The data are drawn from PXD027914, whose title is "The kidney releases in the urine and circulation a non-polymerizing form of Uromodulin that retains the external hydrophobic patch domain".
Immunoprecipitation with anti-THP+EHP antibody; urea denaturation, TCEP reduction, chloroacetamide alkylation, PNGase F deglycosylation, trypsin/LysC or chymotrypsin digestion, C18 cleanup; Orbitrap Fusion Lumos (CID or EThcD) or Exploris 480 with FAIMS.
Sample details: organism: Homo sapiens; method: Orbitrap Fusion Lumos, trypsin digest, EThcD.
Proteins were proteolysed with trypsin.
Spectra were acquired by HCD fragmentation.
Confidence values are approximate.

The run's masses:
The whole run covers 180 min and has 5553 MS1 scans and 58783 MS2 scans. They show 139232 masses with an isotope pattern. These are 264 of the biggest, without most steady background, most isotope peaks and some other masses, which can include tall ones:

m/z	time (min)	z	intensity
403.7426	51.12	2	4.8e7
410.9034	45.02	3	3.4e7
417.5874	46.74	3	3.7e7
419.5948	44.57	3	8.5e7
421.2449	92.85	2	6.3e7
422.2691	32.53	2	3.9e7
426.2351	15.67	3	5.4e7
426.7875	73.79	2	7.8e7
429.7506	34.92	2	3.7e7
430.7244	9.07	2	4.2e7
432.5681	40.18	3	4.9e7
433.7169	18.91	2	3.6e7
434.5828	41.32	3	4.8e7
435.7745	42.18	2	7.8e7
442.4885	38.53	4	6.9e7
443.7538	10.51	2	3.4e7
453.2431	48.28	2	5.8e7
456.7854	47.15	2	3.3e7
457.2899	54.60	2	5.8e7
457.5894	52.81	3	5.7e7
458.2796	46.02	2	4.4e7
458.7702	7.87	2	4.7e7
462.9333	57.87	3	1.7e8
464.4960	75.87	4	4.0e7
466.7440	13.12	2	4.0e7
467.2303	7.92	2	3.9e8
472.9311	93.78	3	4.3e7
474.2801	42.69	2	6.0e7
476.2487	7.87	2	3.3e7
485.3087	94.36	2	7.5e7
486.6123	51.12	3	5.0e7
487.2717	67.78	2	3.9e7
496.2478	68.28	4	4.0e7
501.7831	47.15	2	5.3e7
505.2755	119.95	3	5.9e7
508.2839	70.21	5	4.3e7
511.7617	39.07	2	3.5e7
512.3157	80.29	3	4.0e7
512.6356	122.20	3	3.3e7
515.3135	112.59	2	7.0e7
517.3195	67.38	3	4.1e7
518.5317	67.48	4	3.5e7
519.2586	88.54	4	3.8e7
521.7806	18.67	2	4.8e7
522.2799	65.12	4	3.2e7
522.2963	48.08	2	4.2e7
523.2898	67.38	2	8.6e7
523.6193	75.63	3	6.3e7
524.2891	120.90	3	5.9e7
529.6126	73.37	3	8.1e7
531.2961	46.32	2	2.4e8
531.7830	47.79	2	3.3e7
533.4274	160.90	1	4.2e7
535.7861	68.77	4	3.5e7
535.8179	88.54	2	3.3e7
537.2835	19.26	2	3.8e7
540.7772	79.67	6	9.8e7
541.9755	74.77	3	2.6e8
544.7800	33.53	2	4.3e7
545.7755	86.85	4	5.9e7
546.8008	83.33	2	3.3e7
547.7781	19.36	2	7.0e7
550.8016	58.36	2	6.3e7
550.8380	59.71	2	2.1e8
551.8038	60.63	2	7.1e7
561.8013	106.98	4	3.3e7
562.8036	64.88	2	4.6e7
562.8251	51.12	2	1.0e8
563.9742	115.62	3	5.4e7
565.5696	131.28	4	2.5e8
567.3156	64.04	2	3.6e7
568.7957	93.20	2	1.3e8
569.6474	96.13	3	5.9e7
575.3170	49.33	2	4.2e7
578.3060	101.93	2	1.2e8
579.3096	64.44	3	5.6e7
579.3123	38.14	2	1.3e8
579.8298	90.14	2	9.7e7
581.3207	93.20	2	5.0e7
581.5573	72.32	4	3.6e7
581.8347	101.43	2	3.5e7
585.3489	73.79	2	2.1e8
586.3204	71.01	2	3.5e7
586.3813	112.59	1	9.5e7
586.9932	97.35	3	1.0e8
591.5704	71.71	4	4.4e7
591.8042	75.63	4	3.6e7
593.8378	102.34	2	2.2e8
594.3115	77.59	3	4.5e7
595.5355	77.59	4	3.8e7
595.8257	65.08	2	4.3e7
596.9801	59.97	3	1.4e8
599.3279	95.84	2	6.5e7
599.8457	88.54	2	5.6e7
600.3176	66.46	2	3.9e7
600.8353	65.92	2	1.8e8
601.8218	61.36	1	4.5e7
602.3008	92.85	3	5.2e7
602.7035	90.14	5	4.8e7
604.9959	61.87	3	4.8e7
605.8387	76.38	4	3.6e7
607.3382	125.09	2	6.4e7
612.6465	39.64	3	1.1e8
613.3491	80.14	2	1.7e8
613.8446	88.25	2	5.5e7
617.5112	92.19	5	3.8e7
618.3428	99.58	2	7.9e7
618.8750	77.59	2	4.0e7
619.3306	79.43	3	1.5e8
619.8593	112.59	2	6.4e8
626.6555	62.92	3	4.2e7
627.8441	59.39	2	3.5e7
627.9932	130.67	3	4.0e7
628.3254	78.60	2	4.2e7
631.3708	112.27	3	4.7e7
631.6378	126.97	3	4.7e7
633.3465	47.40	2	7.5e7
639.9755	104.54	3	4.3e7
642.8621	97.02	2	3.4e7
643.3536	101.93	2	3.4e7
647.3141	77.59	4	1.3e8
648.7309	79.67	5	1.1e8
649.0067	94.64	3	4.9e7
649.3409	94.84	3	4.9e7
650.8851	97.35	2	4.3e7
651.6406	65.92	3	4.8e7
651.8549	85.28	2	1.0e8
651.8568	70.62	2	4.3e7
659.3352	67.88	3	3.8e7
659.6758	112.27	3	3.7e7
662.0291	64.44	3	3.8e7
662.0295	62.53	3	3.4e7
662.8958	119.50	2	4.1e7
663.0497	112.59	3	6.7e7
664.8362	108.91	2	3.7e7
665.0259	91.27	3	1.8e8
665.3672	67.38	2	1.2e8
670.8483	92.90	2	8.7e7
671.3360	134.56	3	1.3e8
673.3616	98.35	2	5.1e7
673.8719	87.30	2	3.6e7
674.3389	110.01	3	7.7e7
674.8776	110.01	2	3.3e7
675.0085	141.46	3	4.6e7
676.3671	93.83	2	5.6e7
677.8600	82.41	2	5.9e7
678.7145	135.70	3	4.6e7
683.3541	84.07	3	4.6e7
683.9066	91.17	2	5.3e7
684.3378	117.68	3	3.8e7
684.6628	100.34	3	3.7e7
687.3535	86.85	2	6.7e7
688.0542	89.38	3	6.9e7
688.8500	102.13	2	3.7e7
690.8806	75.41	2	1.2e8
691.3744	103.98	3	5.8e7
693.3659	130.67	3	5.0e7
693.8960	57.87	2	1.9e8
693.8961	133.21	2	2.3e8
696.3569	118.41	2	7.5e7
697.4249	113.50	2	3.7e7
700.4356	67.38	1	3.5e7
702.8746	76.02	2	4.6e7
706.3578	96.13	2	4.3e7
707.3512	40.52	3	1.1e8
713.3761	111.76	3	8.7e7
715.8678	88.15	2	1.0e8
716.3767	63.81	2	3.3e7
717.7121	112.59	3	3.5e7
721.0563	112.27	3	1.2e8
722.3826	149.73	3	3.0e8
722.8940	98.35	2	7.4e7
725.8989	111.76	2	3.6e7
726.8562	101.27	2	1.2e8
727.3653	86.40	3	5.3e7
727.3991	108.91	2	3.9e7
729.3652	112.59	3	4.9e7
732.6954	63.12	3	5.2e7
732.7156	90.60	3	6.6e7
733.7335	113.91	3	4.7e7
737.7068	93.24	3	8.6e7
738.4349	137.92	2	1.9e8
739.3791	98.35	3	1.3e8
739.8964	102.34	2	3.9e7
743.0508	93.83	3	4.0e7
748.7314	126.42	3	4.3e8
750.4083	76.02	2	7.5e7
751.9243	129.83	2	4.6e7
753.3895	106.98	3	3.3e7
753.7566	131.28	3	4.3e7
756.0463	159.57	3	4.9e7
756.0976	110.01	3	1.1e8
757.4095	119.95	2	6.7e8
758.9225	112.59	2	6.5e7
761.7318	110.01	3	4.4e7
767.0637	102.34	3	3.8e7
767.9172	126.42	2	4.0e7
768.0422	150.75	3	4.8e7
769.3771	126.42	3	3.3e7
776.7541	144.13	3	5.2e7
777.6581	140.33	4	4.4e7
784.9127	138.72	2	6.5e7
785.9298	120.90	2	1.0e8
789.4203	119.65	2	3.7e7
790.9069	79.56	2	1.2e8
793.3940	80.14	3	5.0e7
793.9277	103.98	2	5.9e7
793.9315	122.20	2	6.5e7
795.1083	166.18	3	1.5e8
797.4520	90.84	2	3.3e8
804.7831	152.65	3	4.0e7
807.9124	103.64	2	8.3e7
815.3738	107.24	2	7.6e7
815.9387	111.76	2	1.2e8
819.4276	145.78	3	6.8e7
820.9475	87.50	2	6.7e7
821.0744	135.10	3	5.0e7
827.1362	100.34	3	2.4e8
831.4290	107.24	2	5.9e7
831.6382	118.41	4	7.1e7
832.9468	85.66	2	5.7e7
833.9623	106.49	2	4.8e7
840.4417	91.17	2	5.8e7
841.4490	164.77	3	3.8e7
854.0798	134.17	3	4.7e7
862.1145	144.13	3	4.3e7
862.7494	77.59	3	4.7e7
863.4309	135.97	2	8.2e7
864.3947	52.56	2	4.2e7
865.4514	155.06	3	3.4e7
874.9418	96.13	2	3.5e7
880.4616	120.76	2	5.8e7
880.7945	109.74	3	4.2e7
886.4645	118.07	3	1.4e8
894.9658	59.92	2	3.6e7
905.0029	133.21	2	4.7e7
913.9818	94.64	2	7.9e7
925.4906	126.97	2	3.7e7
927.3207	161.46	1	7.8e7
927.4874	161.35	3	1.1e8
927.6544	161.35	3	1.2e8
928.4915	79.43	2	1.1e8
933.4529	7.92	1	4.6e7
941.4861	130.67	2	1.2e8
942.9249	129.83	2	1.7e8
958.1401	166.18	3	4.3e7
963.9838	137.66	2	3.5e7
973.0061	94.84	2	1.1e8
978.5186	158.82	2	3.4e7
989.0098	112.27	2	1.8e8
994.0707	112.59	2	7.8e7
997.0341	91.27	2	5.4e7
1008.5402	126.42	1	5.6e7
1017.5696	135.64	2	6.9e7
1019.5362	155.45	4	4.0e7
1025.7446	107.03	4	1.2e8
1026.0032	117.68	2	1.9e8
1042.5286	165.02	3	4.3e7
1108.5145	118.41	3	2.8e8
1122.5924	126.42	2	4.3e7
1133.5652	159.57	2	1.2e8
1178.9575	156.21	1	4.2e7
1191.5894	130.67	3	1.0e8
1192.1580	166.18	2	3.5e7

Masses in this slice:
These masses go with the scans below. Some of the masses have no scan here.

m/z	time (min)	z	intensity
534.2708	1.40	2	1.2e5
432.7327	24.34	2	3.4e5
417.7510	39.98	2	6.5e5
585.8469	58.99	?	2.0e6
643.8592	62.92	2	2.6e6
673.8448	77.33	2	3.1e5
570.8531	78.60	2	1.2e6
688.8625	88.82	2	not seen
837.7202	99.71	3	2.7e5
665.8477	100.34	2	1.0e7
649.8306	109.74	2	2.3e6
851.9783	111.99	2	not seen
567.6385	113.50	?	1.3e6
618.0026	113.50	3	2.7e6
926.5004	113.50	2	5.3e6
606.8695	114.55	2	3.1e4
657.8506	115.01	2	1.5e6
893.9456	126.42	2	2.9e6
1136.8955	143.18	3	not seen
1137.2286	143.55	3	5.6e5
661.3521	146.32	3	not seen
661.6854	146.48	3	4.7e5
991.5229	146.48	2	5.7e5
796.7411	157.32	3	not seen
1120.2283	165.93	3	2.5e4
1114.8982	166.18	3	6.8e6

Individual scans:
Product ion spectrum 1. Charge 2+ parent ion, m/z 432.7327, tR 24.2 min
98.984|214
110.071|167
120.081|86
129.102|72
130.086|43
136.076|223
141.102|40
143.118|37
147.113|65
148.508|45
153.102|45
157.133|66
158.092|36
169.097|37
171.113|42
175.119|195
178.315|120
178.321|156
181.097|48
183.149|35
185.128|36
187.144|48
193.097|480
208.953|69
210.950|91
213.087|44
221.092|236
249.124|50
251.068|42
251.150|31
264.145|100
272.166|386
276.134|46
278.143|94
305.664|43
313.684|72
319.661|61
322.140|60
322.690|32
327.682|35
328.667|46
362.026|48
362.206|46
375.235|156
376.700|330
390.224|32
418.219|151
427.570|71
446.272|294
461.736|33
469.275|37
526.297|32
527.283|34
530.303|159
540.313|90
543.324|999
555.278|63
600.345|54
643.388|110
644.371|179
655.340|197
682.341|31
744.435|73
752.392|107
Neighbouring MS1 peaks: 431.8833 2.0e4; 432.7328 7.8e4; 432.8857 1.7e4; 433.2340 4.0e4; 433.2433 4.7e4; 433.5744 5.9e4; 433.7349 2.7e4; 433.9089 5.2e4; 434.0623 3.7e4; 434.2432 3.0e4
Identified fragments: {"y1": 175.119, "y3": 375.235, "y4": 446.272, "y5": 543.324, "y5++": 272.166, "y6": 644.371, "y6++": 322.690, "b2": 221.092, "b3": 322.140, "y1-NH3": 158.092, "y5-NH3": 526.297, "y6-H2O++": 313.684, "a2": 193.097, "int(PA-CO)": 141.102, "int(PA)": 169.097, "Imm-Y": 136.076}
Likeliest peptide: GYTPASIR (very high)

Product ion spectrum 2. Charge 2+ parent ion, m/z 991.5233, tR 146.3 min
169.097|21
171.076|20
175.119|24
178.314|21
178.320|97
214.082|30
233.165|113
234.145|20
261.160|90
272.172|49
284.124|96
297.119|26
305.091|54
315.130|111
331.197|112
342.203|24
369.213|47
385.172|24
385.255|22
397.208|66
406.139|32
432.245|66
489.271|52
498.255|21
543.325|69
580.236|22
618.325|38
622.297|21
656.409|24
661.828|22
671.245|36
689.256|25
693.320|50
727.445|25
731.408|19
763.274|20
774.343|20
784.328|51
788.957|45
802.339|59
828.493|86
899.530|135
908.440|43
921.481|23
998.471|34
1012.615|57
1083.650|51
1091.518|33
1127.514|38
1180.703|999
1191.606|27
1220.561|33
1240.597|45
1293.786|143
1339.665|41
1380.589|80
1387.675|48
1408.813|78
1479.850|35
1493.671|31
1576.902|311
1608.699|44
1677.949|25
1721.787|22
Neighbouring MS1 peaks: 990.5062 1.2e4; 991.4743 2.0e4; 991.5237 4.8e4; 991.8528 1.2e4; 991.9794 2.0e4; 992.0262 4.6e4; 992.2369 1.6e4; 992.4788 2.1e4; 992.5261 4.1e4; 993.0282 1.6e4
Identified fragments: {"y1": 175.119, "y2": 272.172, "y3": 385.255, "y5": 543.325, "y6": 656.409, "y7": 727.445, "y8": 828.493, "y9": 899.530, "y10": 1012.615, "y11": 1083.650, "y12": 1180.703, "y13": 1293.786, "y14": 1408.813, "y15": 1479.850, "y16": 1576.902, "y16++": 788.957, "y17": 1677.949, "b3": 305.091, "b4": 406.139, "b7": 689.256, "b8": 802.339, "b7-H2O": 671.245, "b8-H2O": 784.328, "a8": 774.343, "int(PA)": 169.097, "int(PAD)": 284.124, "int(SALP)": 369.213, "int(TPAD)": 385.172, "int(PADL)": 397.208}
Likeliest peptide: SGC[Carbamidomethyl]TPADLPALATAISALPR (very high)
Probably co-isolated: FILDIC[Carbamidomethyl]EC[Carbamidomethyl]EALWTPSK, charge 2, m/z 991.47; its peaks: y2 234.145, b2 261.160, y3 331.197, y4 432.245, b4 489.271, y5 618.325, y6 731.408, y9 1091.518, y10 1220.561, y11 1380.589, y12 1493.671, y13 1608.699, y14 1721.787

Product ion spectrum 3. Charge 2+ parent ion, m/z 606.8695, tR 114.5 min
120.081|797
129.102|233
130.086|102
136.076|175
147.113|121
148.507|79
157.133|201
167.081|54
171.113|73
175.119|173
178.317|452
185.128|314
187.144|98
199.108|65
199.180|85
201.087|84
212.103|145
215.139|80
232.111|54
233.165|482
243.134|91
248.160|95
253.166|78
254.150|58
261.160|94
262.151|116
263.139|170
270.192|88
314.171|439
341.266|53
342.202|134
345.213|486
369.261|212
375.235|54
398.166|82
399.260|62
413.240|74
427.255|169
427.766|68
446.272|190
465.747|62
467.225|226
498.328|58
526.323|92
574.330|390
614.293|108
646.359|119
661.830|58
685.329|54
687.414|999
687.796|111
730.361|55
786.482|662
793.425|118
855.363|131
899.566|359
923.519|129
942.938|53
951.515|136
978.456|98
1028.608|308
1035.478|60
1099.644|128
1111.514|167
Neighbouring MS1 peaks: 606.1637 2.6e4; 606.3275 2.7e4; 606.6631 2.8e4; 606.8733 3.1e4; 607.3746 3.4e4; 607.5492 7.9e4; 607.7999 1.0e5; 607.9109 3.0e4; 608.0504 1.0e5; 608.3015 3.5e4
Identified fragments: {"y1": 175.119, "y2": 262.151, "y3": 375.235, "y4": 446.272, "y5": 574.330, "y6": 687.414, "y7": 786.482, "y8": 899.566, "y9": 1028.608, "y10": 1099.644, "b2": 185.128, "b3": 314.171, "b4": 427.255, "b5": 526.323, "a2": 157.133, "a4": 399.260, "a5": 498.328, "int(AE)": 201.087, "int(EL-CO)": 215.139, "int(EL)": 243.134, "int(ELV)": 342.202, "int(AELV)": 413.240}
Likeliest peptide: LAELVLQALSR (very high)

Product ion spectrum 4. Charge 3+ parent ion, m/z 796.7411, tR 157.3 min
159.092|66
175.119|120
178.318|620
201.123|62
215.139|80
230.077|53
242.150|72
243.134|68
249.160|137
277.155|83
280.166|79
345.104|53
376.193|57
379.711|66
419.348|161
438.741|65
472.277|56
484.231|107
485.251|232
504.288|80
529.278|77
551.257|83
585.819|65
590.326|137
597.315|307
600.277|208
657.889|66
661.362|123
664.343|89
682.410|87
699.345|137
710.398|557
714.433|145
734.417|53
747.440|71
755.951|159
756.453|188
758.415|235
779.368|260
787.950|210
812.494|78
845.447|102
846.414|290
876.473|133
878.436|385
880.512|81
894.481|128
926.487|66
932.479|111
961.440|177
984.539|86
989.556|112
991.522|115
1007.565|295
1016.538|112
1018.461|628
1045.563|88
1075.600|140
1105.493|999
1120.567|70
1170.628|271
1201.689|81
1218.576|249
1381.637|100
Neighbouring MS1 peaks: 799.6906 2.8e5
Identified fragments: {"y1": 175.119, "y3": 485.251, "y4": 600.277, "y5": 699.345, "y6": 846.414, "y7": 961.440, "y8": 1018.461, "y9": 1105.493, "y10": 1218.576, "y11": 1381.637, "b4": 484.231, "b5": 597.315, "b6": 710.398, "b8": 894.481, "b9": 1007.565, "b9++": 504.288, "b10": 1170.628, "b10++": 585.819, "b8-H2O": 876.473, "b8-H2O++": 438.741, "b9-H2O": 989.556, "int(SL)": 201.123, "int(QI)": 242.150, "int(LY-CO)": 249.160, "int(LY)": 277.155}
Likeliest peptide: FAHQIIPSLYLSGDFVDYFR (very high)

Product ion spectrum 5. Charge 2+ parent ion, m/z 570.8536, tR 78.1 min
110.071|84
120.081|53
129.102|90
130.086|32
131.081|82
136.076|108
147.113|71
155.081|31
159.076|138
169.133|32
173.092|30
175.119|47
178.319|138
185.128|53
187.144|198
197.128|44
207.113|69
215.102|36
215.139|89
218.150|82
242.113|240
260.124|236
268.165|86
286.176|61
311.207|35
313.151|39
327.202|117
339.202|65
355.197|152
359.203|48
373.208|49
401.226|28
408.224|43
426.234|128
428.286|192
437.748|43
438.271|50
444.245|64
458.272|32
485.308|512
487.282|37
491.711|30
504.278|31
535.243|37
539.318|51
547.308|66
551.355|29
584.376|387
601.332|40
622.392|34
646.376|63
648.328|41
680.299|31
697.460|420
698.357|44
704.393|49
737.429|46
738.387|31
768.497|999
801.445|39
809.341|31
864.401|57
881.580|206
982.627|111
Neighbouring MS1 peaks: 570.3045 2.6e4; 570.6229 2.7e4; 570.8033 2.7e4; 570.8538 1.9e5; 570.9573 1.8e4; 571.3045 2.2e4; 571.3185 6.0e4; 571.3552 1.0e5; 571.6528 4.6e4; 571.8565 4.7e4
Identified fragments: {"y1": 147.113, "y2": 218.150, "y4": 428.286, "y5": 485.308, "y6": 584.376, "y7": 697.460, "y8": 768.497, "y9": 881.580, "y10": 982.627, "b2": 159.076, "b3": 260.124, "b4": 373.208, "b5": 444.245, "y1-H2O": 129.102, "y1-NH3": 130.086, "b3-H2O": 242.113, "b4-H2O": 355.197, "b5-H2O": 426.234, "b6-H2O": 539.318, "a2": 131.081, "int(GP)": 155.081, "int(AT)": 173.092, "int(IA)": 185.128, "int(TI-CO)": 187.144, "int(TI-H2O)": 197.128, "int(TI)": 215.139, "int(GPL)": 268.165, "int(ATI)": 286.176, "int(GPLA)": 339.202}
Likeliest peptide: SATIALVGPLAK (very high)

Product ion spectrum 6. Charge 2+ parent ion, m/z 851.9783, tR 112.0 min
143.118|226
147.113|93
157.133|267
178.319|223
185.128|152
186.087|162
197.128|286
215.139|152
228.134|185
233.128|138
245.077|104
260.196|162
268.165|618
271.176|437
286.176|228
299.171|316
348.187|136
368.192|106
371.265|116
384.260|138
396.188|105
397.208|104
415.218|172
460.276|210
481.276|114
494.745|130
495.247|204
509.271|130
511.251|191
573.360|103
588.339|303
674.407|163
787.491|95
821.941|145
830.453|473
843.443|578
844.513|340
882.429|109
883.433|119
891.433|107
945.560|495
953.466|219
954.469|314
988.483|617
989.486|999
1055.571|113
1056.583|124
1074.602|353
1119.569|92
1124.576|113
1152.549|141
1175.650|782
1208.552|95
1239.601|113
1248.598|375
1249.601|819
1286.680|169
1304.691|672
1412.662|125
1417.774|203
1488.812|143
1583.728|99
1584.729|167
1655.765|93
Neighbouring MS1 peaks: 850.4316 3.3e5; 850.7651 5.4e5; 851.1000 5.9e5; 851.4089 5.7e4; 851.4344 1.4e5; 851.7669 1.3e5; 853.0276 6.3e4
Identified fragments: {"y1": 147.113, "y2": 260.196, "y4": 460.276, "y5": 573.360, "y6": 674.407, "y7": 787.491, "y8": 844.513, "y9": 945.560, "y10": 1074.602, "y11": 1175.650, "y12": 1304.691, "y13": 1417.774, "y14": 1488.812, "b2": 215.139, "b3": 286.176, "y10-H2O": 1056.583, "y12-H2O": 1286.680, "b2-H2O": 197.128, "b3-H2O": 268.165, "int(TALE)": 415.218}
Likeliest peptide: LTALETETGLTIAEIK (very high)
Probably co-isolated: GAGIINLGSIAGNYPYPGSHVYGGSK, charge 3, m/z 850.43; its peaks: b3 186.087, b4 299.171, y4 348.187, y5 511.251, y9 891.433, y10 988.483, y12 1248.598

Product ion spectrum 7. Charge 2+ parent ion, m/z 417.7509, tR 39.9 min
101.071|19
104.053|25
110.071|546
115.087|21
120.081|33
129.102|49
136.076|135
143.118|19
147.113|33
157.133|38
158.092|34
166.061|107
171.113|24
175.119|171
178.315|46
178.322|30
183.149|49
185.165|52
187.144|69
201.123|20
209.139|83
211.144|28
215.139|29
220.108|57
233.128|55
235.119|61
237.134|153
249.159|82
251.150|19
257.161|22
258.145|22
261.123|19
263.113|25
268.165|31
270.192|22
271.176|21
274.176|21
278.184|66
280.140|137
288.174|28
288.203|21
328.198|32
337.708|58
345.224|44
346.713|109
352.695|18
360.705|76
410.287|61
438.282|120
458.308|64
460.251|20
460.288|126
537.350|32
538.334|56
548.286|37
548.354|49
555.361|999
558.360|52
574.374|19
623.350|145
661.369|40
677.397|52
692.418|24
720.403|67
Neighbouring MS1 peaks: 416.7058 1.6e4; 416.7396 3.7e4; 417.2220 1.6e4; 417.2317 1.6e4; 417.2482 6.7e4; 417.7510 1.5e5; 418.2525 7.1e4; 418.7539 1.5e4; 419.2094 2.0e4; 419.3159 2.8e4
Identified fragments: {"y1": 175.119, "y2": 288.203, "y3": 345.224, "y4": 458.308, "y5": 555.361, "y5++": 278.184, "y6": 692.418, "y6++": 346.713, "b2": 280.140, "y1-NH3": 158.092, "y2-H2O": 270.192, "y2-NH3": 271.176, "y3-NH3": 328.198, "y5-NH3": 538.334, "a1": 115.087, "int(IG-CO)": 143.118, "int(IG)": 171.113, "int(PI-CO)": 183.149, "int(PI)": 211.144, "int(HP)": 235.119, "int(PIG)": 268.165, "Imm-H": 110.071}
Likeliest peptide: [Carbamyl]-VHPIGIR (high)

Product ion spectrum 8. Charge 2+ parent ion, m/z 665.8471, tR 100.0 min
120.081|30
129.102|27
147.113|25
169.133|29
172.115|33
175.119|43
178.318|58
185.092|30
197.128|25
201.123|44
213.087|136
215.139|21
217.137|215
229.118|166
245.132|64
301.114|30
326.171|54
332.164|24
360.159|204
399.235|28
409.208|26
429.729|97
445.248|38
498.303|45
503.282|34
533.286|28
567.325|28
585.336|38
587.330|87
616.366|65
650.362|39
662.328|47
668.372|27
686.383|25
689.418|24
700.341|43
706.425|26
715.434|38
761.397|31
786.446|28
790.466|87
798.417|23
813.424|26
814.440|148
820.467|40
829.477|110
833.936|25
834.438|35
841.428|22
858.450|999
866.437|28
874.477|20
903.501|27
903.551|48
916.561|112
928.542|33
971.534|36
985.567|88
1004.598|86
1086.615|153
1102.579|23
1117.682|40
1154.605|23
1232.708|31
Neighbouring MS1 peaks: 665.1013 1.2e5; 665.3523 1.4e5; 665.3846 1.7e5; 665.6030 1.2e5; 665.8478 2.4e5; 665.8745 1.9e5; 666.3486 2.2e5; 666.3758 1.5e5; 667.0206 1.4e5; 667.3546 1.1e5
Identified fragments: {"y1": 175.119, "y4": 533.286, "y5": 662.328, "y6": 761.397, "y7": 858.450, "y7++": 429.729, "y8": 971.534, "y9": 1102.579, "b2": 229.118, "b3": 360.159, "y7-NH3": 841.428, "a2": 201.123, "a3": 332.164, "int(PV-CO)": 169.133, "int(PV)": 197.128, "int(MI-CO)": 217.137, "int(MI)": 245.132}
Likeliest peptide: LDMIPVEC[Carbamidomethyl]VVR (very high)
Probably co-isolated: PDITLTTLQSLK, charge 2, m/z 665.39; its peaks: y1 147.113, b2 213.087, b3 326.171, y6 689.418, y7 790.466, y8 903.551, y9 1004.598, y10 1117.682, y11 1232.708

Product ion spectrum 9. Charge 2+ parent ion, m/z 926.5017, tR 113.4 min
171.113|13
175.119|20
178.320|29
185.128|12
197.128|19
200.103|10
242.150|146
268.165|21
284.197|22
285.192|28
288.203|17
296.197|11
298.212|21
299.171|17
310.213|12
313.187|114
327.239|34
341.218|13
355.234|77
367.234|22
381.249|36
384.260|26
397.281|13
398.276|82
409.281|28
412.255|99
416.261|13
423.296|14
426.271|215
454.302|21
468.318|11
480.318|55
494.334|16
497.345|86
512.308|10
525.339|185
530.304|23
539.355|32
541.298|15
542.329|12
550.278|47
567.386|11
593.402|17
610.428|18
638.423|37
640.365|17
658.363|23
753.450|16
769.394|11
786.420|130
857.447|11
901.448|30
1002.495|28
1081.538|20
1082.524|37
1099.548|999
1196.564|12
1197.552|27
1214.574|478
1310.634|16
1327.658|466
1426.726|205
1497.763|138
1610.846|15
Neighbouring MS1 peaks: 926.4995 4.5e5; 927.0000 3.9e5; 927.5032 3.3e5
Identified fragments: {"y1": 175.119, "y2": 288.203, "y3": 416.261, "y4": 530.304, "y5": 658.363, "y6": 786.420, "y7": 901.448, "y8": 1002.495, "y9": 1099.548, "y9++": 550.278, "y10": 1214.574, "y11": 1327.658, "y12": 1426.726, "y13": 1497.763, "y14": 1610.846, "b3": 242.150, "b4": 355.234, "b5": 426.271, "b6": 525.339, "b7": 638.423, "b8": 753.450, "y6-NH3": 769.394, "y9-H2O": 1081.538, "y9-NH3": 1082.524, "y10-H2O": 1196.564, "y10-NH3": 1197.552, "y11-NH3": 1310.634, "a4": 327.239, "a5": 398.276, "a6": 497.345, "a7": 610.428, "int(AV)": 171.113, "int(AL)": 185.128, "int(LAV)": 284.197, "int(ALL)": 298.212, "int(LLAV)": 397.281}
Likeliest peptide: GALLAVLDPTDQQNQLR (very high)

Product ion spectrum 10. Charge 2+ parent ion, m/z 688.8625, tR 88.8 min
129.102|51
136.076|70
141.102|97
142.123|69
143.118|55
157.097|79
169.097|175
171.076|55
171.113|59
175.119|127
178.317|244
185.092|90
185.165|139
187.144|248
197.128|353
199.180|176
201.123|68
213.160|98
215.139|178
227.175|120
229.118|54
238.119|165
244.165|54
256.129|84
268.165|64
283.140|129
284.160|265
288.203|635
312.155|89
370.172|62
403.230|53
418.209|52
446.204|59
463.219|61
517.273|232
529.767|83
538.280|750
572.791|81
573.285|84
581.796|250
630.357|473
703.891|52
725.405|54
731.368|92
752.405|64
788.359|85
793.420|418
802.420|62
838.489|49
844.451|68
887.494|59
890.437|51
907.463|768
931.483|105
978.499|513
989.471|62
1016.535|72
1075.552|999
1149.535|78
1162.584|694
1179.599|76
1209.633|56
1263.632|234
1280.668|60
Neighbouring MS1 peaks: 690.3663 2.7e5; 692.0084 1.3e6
Identified fragments: {"y1": 175.119, "y2": 288.203, "y3": 403.230, "y4": 517.273, "y5": 630.357, "y6": 793.420, "y7": 907.463, "y8": 978.499, "y9": 1075.552, "y9++": 538.280, "y10": 1162.584, "y10++": 581.796, "y11": 1263.632, "b2": 215.139, "y7-NH3": 890.437, "y9-NH3++": 529.767, "y10-H2O++": 572.791, "y10-NH3++": 573.285, "b2-H2O": 197.128, "b3-H2O": 284.160, "a2": 187.144, "int(PA-CO)": 141.102, "int(SP-CO)": 157.097, "int(PA)": 169.097, "int(SP)": 185.092, "int(DL-CO)": 201.123, "int(DL)": 229.118, "int(SPA-H2O)": 238.119, "int(SPA)": 256.129, "int(PAN)": 283.140, "int(SPAN)": 370.172, "int(PANY)": 446.204, "Imm-Y": 136.076}
Likeliest peptide: ITSPANYLNDLR (very high)

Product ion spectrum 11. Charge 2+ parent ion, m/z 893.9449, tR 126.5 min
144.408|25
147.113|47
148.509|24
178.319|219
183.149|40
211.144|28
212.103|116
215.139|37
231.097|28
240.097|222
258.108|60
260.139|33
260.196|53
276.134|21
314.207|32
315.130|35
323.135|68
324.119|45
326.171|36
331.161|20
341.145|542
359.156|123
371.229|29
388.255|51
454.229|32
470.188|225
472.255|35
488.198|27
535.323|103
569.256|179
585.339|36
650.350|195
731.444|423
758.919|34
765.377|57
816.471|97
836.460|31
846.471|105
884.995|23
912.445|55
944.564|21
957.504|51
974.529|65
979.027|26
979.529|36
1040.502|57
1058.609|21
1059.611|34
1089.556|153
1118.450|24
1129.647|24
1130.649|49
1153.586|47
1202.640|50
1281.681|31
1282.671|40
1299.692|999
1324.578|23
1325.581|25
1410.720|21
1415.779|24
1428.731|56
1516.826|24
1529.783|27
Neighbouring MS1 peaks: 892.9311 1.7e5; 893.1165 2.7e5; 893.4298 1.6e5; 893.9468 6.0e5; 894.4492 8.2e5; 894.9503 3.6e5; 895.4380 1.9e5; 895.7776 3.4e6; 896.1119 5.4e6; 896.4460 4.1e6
Identified fragments: {"y1": 147.113, "y2": 260.196, "y3": 388.255, "y4": 535.323, "y6": 731.444, "y7": 846.471, "y8": 974.529, "y9": 1089.556, "y10": 1202.640, "y11": 1299.692, "y11++": 650.350, "y12": 1428.731, "y13": 1529.783, "b2": 258.108, "b3": 359.156, "b4": 488.198, "y3-NH3": 371.229, "y8-NH3": 957.504, "y11-H2O": 1281.681, "y11-NH3": 1282.671, "y12-H2O": 1410.720, "b2-H2O": 240.097, "b3-H2O": 341.145, "b4-H2O": 470.188, "a3": 331.161, "int(PL-CO)": 183.149, "int(PL)": 211.144, "int(TE)": 231.097, "int(FQ)": 276.134, "int(PLD)": 326.171, "int(PLDQ)": 454.229, "int(PVFQ)": 472.255, "int(PLDQD)": 569.256, "int(PVFQL)": 585.339}
Likeliest peptide: [Acetyl]-SQTEPLDQDPVFQLK (very high)

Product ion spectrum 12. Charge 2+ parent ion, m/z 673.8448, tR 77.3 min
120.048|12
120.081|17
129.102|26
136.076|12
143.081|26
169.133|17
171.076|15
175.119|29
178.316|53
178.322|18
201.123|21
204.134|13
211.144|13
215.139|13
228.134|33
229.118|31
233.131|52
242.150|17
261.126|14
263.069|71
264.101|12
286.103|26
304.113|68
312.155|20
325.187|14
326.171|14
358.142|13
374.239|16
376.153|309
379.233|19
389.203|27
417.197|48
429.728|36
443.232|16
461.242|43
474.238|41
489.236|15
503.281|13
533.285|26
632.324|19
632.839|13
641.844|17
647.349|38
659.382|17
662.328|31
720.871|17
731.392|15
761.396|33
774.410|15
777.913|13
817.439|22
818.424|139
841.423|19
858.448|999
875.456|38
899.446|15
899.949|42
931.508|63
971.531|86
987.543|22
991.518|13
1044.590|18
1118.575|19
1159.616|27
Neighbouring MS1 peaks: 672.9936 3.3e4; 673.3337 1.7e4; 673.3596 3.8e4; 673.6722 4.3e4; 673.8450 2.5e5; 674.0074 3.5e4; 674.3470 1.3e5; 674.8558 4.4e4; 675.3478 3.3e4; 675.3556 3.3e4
Relative to scan 8, this peptide measures about 16.00 Da heavier. The peaks in common include that scan's b2, y1, y4, y5, y6, y7, y7++ and y8. Shifted by that mass: scan 8's b3 to 376.153, y9 to 1118.575.
Identified fragments: {"y1": 175.119, "y4": 533.285, "y5": 662.328, "y6": 761.396, "y7": 858.448, "y7++": 429.728, "y8": 971.531, "y9": 1118.575, "b2": 229.118, "b3": 376.153, "b4": 489.236, "y7-NH3": 841.423, "b3-CH4SO": 312.155, "b3-H2O": 358.142, "a2": 201.123, "a4": 461.242, "p-CH4SO++": 641.844, "int(IP)": 211.144, "int(M[Oxidation]I-CO)": 233.131, "int(M[Oxidation]I)": 261.126, "int(DM[Oxidation])": 263.069, "int(PVE)": 326.171}
Likeliest peptide: LDM[Oxidation]IPVEC[Carbamidomethyl]VVR (very high)

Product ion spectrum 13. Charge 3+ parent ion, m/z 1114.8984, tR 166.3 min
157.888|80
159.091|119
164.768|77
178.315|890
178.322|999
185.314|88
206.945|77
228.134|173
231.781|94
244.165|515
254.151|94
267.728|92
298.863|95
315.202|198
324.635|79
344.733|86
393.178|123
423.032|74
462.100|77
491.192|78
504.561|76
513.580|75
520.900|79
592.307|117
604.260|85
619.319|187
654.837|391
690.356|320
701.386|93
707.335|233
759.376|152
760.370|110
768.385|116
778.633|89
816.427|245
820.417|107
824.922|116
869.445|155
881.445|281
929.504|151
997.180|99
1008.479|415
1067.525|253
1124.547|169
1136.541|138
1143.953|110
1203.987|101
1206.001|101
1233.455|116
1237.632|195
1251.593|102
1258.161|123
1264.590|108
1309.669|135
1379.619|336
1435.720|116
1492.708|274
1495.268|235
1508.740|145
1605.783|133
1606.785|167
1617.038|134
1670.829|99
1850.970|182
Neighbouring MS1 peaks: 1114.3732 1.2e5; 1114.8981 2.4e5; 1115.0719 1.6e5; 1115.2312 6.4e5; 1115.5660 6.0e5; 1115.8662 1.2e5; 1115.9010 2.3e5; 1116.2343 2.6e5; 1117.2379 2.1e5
Identified fragments: {"y2": 244.165, "y3": 315.202, "y5": 592.307, "y6": 707.335, "y7": 820.417, "y9": 1008.479, "y10": 1136.541, "y11": 1264.590, "y12": 1379.619, "y13": 1492.708, "y14": 1605.783, "b8": 881.445, "b9": 1067.525, "b10": 1124.547, "b11": 1237.632, "b11++": 619.319, "b12++": 654.837, "b13++": 690.356, "b17++": 869.445, "b18": 1850.970, "b15-H2O++": 768.385, "b16-H2O++": 824.922, "b25-H2O++": 1309.669, "Imm-W": 159.091, "y14 iso1": 1606.785}
Likeliest peptide: DRPQADVVWGLAASSLAILDQQGMLDNYAPK (very high)

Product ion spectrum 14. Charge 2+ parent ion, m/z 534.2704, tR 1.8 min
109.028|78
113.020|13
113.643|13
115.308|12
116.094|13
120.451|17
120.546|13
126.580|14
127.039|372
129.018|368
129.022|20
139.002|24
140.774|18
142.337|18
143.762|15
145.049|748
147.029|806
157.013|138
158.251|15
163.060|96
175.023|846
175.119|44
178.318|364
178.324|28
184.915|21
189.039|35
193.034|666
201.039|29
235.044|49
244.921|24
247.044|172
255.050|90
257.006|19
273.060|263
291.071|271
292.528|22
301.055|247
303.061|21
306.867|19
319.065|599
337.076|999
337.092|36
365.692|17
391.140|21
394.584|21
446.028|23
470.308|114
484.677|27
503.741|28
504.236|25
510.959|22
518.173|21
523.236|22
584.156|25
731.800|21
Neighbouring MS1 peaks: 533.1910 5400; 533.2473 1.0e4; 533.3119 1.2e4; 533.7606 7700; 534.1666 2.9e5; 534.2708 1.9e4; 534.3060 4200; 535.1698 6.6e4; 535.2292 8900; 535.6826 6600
Identified fragments: nothing assigned
Likeliest peptide: unidentified

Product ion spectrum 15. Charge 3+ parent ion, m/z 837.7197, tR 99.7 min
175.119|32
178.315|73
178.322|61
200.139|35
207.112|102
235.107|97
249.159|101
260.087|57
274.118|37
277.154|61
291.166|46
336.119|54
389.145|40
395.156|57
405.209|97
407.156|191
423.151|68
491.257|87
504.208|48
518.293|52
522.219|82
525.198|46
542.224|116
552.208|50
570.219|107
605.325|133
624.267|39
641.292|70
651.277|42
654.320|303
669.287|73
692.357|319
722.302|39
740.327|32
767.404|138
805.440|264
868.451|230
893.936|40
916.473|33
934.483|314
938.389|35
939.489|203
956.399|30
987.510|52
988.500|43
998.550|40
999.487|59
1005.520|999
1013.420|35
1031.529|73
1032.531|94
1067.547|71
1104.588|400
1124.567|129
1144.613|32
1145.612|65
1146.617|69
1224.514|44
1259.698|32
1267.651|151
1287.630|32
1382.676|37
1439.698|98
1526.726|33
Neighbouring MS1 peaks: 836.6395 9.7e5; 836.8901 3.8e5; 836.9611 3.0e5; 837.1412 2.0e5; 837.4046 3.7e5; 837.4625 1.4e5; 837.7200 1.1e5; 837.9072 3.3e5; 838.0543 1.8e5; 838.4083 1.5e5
Identified fragments: {"y1": 175.119, "y4": 491.257, "y5": 654.320, "y6": 767.404, "y7": 868.451, "y8": 939.489, "y9": 1067.547, "y10": 1124.567, "y11": 1287.630, "b2": 277.154, "b7": 722.302, "b9": 956.399, "b10": 1013.420, "b12": 1224.514, "b9-H2O": 938.389, "a2": 249.159}
Likeliest peptide: YLTGGDDSFGPNYGQATIYTNTR (very high)
Probably co-isolated: FSGDYVAELSSLNGSK, charge 2, m/z 837.41; its peaks: b2 235.107, y3 291.166, y4 405.209, b4 407.156, y5 518.293, b5 570.219, y6 605.325, b6 669.287, y7 692.357, b7 740.327, y8 805.440, y9 934.483, y10 1005.520, y11 1104.588, y12 1267.651, y13 1382.676, y14 1439.698, y15 1526.726

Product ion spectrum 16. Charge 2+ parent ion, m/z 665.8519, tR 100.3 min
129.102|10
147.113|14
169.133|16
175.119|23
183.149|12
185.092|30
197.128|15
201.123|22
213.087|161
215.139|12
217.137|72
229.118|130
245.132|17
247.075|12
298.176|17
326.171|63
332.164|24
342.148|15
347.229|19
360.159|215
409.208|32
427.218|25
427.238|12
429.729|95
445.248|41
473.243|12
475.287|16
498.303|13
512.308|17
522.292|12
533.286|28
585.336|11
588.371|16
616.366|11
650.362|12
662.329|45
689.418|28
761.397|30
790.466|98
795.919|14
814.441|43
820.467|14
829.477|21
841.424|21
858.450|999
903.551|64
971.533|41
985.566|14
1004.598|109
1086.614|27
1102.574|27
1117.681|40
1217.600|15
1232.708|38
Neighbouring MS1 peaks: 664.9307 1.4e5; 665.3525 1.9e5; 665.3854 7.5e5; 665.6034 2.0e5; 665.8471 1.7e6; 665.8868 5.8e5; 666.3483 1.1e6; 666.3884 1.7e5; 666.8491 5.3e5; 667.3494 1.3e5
The same precursor as scan 8 and at about the same time. Shared peaks include scan 8's y1, y4, y5, y6, y7, y7++, y8 and y9.
Identified fragments: {"y1": 175.119, "y4": 533.286, "y5": 662.329, "y6": 761.397, "y7": 858.450, "y7++": 429.729, "y8": 971.533, "y9": 1102.574, "y10": 1217.600, "b2": 229.118, "b3": 360.159, "b4": 473.243, "y7-NH3": 841.424, "b3-H2O": 342.148, "a2": 201.123, "a3": 332.164, "a4": 445.248, "int(PV-CO)": 169.133, "int(PV)": 197.128, "int(MI-CO)": 217.137, "int(MI)": 245.132, "int(DM)": 247.075, "int(PVE)": 326.171}
Likeliest peptide: LDMIPVEC[Carbamidomethyl]VVR (high)

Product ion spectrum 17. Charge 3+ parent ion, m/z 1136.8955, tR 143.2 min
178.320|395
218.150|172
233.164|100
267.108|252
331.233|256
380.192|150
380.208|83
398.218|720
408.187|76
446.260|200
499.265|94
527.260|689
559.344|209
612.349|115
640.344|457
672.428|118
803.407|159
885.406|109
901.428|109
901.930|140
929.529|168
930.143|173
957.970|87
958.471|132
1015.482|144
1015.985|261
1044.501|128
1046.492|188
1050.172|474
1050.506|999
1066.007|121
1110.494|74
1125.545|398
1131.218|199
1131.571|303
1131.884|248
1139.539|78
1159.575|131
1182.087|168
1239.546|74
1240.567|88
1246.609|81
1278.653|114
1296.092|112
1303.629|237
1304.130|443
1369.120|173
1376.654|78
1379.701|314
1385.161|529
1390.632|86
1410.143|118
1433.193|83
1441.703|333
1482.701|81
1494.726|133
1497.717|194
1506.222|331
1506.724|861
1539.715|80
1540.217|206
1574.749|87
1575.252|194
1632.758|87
Identified fragments: {"y2": 218.150, "y3": 331.233, "y4": 446.260, "y5": 559.344, "y6": 672.428, "y8": 929.529, "y11": 1278.653, "y12": 1379.701, "y13": 1494.726, "y20++": 1125.545, "y21++": 1182.087, "y22++": 1246.609, "y23++": 1303.629, "y24++": 1385.161, "y25++": 1441.703, "y26++": 1506.222, "y27++": 1574.749, "y27+++": 1050.172, "b3": 398.218, "b4": 527.260, "b5": 640.344, "b6": 803.407, "b8": 1046.492, "b9": 1159.575, "b15++": 901.428, "b16++": 957.970, "b17++": 1015.482, "b18++": 1066.007, "b19++": 1139.539, "b21++": 1240.567, "b23++": 1369.120, "b26++": 1539.715, "y24-NH3++": 1376.654, "y25-NH3++": 1433.193, "y26-NH3++": 1497.717, "b3-H2O": 380.208, "b22-NH3++": 1296.092, "a2": 233.164, "a4": 499.265, "a5": 612.349, "p-NH3+++": 1131.218, "int(HE)": 267.108, "int(LHE)": 380.192, "b15++ iso1": 901.930, "b16++ iso1": 958.471, "b17++ iso1": 1015.985, "y27+++ iso1": 1050.506, "y23++ iso1": 1304.130, "y26++ iso1": 1506.724, "b26++ iso1": 1540.217, "y27++ iso1": 1575.252}
Likeliest peptide: FLHEIYNEIGGRNEELDTFSDQEILDLAK (very high)

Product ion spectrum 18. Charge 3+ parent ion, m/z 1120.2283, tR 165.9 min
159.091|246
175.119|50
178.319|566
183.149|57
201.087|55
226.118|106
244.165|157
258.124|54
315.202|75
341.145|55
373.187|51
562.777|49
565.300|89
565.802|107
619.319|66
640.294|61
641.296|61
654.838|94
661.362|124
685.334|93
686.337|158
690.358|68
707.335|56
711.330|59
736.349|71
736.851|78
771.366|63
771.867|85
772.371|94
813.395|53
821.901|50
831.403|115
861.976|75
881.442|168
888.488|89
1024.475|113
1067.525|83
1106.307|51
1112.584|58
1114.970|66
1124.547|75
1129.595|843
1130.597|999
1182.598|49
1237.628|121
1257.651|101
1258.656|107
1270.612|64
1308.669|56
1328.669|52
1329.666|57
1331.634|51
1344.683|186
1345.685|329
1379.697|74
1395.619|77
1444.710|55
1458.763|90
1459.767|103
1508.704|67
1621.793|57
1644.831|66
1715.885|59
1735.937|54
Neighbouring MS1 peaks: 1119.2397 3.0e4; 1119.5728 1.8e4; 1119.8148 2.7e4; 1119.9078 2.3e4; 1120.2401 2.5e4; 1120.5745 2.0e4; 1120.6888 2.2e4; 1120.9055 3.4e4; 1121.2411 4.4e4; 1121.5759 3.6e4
Against scan 13, the neutral mass is about 15.99 Da heavier. The peaks in common include that scan's b10, b11, b11++, b12++, b13++, y2, y3 and y6. Shifted by that mass: that scan's y9 to 1024.475, y12 to 1395.619, y13 to 1508.704, y14 to 1621.793.
Identified fragments: {"y2": 244.165, "y3": 315.202, "y6": 707.335, "y9": 1024.475, "y12": 1395.619, "y13": 1508.704, "y14": 1621.793, "b8": 881.442, "b9": 1067.525, "b10": 1124.547, "b10++": 562.777, "b11": 1237.628, "b11++": 619.319, "b12": 1308.669, "b12++": 654.838, "b13": 1379.697, "b13++": 690.358, "y13-CH4SO": 1444.710, "Imm-W": 159.091}
Likeliest peptide: DRPQADVVWGLAASSLAILDQQGM[Oxidation]LDNYAPK (high)

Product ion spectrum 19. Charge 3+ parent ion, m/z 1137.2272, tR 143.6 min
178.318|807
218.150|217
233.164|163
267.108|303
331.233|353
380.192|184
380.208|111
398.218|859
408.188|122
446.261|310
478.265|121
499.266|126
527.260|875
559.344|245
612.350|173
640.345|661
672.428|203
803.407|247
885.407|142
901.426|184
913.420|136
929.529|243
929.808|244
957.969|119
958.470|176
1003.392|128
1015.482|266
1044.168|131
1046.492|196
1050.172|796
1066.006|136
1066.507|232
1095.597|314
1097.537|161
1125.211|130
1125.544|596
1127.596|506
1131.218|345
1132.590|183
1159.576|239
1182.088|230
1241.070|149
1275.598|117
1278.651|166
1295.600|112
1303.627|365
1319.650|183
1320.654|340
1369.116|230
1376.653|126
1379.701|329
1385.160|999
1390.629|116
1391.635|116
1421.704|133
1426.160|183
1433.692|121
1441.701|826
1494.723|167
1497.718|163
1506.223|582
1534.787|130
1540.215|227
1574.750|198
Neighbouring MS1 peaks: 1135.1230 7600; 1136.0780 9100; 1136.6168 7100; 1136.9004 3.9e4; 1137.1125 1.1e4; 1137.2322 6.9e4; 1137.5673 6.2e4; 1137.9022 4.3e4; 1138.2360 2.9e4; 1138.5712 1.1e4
Identified fragments: {"y2": 218.150, "y3": 331.233, "y4": 446.261, "y5": 559.344, "y6": 672.428, "y8": 929.529, "y11": 1278.651, "y12": 1379.701, "y13": 1494.723, "y20++": 1125.544, "y21++": 1182.088, "y23++": 1303.627, "y24++": 1385.160, "y25++": 1441.701, "y26++": 1506.223, "y27++": 1574.750, "y27+++": 1050.172, "b3": 398.218, "b4": 527.260, "b5": 640.345, "b6": 803.407, "b8": 1046.492, "b9": 1159.576, "b15++": 901.426, "b16++": 957.969, "b17++": 1015.482, "b18++": 1066.006, "b23++": 1369.116, "y24-NH3++": 1376.653, "y26-NH3++": 1497.718, "b3-H2O": 380.208, "b22-H2O++": 1295.600, "a2": 233.164, "a4": 499.266, "a5": 612.350, "p-NH3+++": 1131.218, "int(HE)": 267.108, "int(LHE)": 380.192, "b16++ iso1": 958.470, "b18++ iso1": 1066.507}
Likeliest peptide: FLHEIYNEIGGRNEELDTFSDQEILDLAK selected as M+1 (very high)

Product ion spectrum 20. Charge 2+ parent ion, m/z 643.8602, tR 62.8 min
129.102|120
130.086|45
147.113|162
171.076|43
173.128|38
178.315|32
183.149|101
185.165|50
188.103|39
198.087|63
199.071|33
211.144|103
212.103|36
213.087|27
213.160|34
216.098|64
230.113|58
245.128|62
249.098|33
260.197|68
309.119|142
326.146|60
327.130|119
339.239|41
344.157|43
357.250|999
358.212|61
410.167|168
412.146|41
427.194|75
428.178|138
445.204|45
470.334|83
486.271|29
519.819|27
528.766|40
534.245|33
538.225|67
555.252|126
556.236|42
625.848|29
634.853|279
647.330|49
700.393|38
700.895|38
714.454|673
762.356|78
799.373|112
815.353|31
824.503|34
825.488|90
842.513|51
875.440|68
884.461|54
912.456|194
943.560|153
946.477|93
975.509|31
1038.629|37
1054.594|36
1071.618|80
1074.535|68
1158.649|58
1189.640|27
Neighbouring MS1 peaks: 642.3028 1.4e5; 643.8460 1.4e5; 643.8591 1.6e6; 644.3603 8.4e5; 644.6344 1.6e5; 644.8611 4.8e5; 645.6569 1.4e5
Identified fragments: {"y1": 147.113, "y2": 260.197, "y3": 357.250, "y4": 470.334, "y6": 714.454, "y7": 842.513, "y8": 943.560, "y9": 1071.618, "y10": 1158.649, "b2": 216.098, "b3": 344.157, "b4": 445.204, "y1-H2O": 129.102, "y1-NH3": 130.086, "y3-H2O": 339.239, "y7-NH3": 825.488, "y9-NH3": 1054.594, "b2-H2O": 198.087, "b2-NH3": 199.071, "b3-H2O": 326.146, "b3-NH3": 327.130, "b4-H2O": 427.194, "b4-NH3": 428.178, "b5-H2O": 555.252, "b5-NH3": 556.236, "b7-H2O": 799.373, "b8-H2O": 912.456, "a2": 188.103, "p-H2O++": 634.853, "int(IP-CO)": 183.149, "int(IP)": 211.144, "int(QT-H2O)": 212.103, "int(QT)": 230.113, "int(PF)": 245.128, "int(PFI)": 358.212, "int(QPFI)": 486.271}
Likeliest peptide: QSQTQPFIPLK (very high)

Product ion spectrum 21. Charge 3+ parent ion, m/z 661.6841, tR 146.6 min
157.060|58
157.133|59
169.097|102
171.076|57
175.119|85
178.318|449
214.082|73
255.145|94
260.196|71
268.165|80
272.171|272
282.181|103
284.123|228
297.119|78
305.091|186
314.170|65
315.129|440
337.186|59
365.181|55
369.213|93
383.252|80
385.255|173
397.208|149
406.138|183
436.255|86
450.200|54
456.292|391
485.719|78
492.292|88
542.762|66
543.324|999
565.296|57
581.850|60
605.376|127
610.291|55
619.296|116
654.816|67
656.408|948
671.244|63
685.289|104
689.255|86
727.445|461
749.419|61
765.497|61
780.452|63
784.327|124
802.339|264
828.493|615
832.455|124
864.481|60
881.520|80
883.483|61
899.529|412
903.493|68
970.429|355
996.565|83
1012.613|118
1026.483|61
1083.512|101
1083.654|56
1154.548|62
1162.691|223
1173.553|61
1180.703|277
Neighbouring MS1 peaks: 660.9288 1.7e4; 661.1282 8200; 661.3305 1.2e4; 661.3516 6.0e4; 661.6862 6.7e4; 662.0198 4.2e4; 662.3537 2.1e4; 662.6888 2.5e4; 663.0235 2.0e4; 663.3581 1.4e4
Identified fragments: {"y1": 175.119, "y2": 272.171, "y3": 385.255, "y4": 456.292, "y5": 543.324, "y6": 656.408, "y7": 727.445, "y8": 828.493, "y9": 899.529, "y10": 1012.613, "y11": 1083.654, "y12": 1180.703, "b3": 305.091, "b4": 406.138, "b7": 689.255, "b8": 802.339, "b10": 970.429, "b11": 1083.512, "b12": 1154.548, "y2-NH3": 255.145, "y9-H2O": 881.520, "y12-H2O": 1162.691, "y12-H2O++": 581.850, "b7-H2O": 671.244, "b8-H2O": 784.327, "int(PA)": 169.097, "int(LPA)": 282.181, "int(PAD)": 284.123, "int(SALP)": 369.213, "int(PADL)": 397.208, "int(PADLPA)": 565.296}
Likeliest peptide: SGC[Carbamidomethyl]TPADLPALATAISALPR selected as M+1 (very high)

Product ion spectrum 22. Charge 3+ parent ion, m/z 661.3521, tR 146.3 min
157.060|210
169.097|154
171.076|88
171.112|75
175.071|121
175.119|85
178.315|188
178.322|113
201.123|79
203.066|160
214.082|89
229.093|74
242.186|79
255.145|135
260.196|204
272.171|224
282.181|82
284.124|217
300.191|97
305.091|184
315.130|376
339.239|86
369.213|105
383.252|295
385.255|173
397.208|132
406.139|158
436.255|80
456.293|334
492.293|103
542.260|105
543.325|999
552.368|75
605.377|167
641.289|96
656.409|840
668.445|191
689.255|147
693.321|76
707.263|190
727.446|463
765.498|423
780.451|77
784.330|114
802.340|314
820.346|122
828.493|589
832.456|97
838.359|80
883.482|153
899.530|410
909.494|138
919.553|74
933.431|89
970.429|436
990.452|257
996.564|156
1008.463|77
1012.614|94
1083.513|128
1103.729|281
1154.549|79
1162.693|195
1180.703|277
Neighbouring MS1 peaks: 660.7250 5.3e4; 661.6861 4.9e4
Same neutral mass as scan 2, in a different charge state and at about the same time. Shared peaks include scan 2's y3, y5, y6, y7, y8, y9, y10 and y12.
Identified fragments: {"y1": 175.119, "y2": 272.171, "y3": 385.255, "y4": 456.293, "y5": 543.325, "y6": 656.409, "y7": 727.446, "y8": 828.493, "y9": 899.530, "y10": 1012.614, "y12": 1180.703, "b3": 305.091, "b4": 406.139, "b7": 689.255, "b8": 802.340, "b10": 970.429, "b11": 1083.513, "b12": 1154.549, "y2-NH3": 255.145, "y12-H2O": 1162.693, "b8-H2O": 784.330, "int(PA)": 169.097, "int(IS)": 201.123, "int(LPA)": 282.181, "int(PAD)": 284.124, "int(SALP)": 369.213, "int(PADL)": 397.208}
Likeliest peptide: SGC[Carbamidomethyl]TPADLPALATAISALPR (very high)

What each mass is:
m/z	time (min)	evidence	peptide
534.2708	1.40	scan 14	unknown
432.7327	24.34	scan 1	GYTPASIR
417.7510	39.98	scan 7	[Carbamyl]-VHPIGIR
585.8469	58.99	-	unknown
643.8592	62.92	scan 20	QSQTQPFIPLK
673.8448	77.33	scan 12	LDM[Oxidation]IPVEC[Carbamidomethyl]VVR
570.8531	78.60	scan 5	SATIALVGPLAK
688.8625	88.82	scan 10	ITSPANYLNDLR
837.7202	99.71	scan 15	YLTGGDDSFGPNYGQATIYTNTR
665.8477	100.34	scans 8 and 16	LDMIPVEC[Carbamidomethyl]VVR
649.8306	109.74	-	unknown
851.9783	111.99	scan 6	LTALETETGLTIAEIK
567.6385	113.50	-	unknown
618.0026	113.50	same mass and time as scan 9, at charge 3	GALLAVLDPTDQQNQLR
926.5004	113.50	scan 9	GALLAVLDPTDQQNQLR
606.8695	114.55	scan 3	LAELVLQALSR
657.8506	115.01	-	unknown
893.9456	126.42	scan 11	[Acetyl]-SQTEPLDQDPVFQLK
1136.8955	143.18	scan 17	FLHEIYNEIGGRNEELDTFSDQEILDLAK
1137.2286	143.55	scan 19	FLHEIYNEIGGRNEELDTFSDQEILDLAK selected as M+1
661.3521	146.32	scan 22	SGC[Carbamidomethyl]TPADLPALATAISALPR
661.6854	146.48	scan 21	SGC[Carbamidomethyl]TPADLPALATAISALPR selected as M+1
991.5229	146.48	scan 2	SGC[Carbamidomethyl]TPADLPALATAISALPR
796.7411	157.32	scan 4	FAHQIIPSLYLSGDFVDYFR
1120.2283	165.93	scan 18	DRPQADVVWGLAASSLAILDQQGM[Oxidation]LDNYAPK
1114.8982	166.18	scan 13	DRPQADVVWGLAASSLAILDQQGMLDNYAPK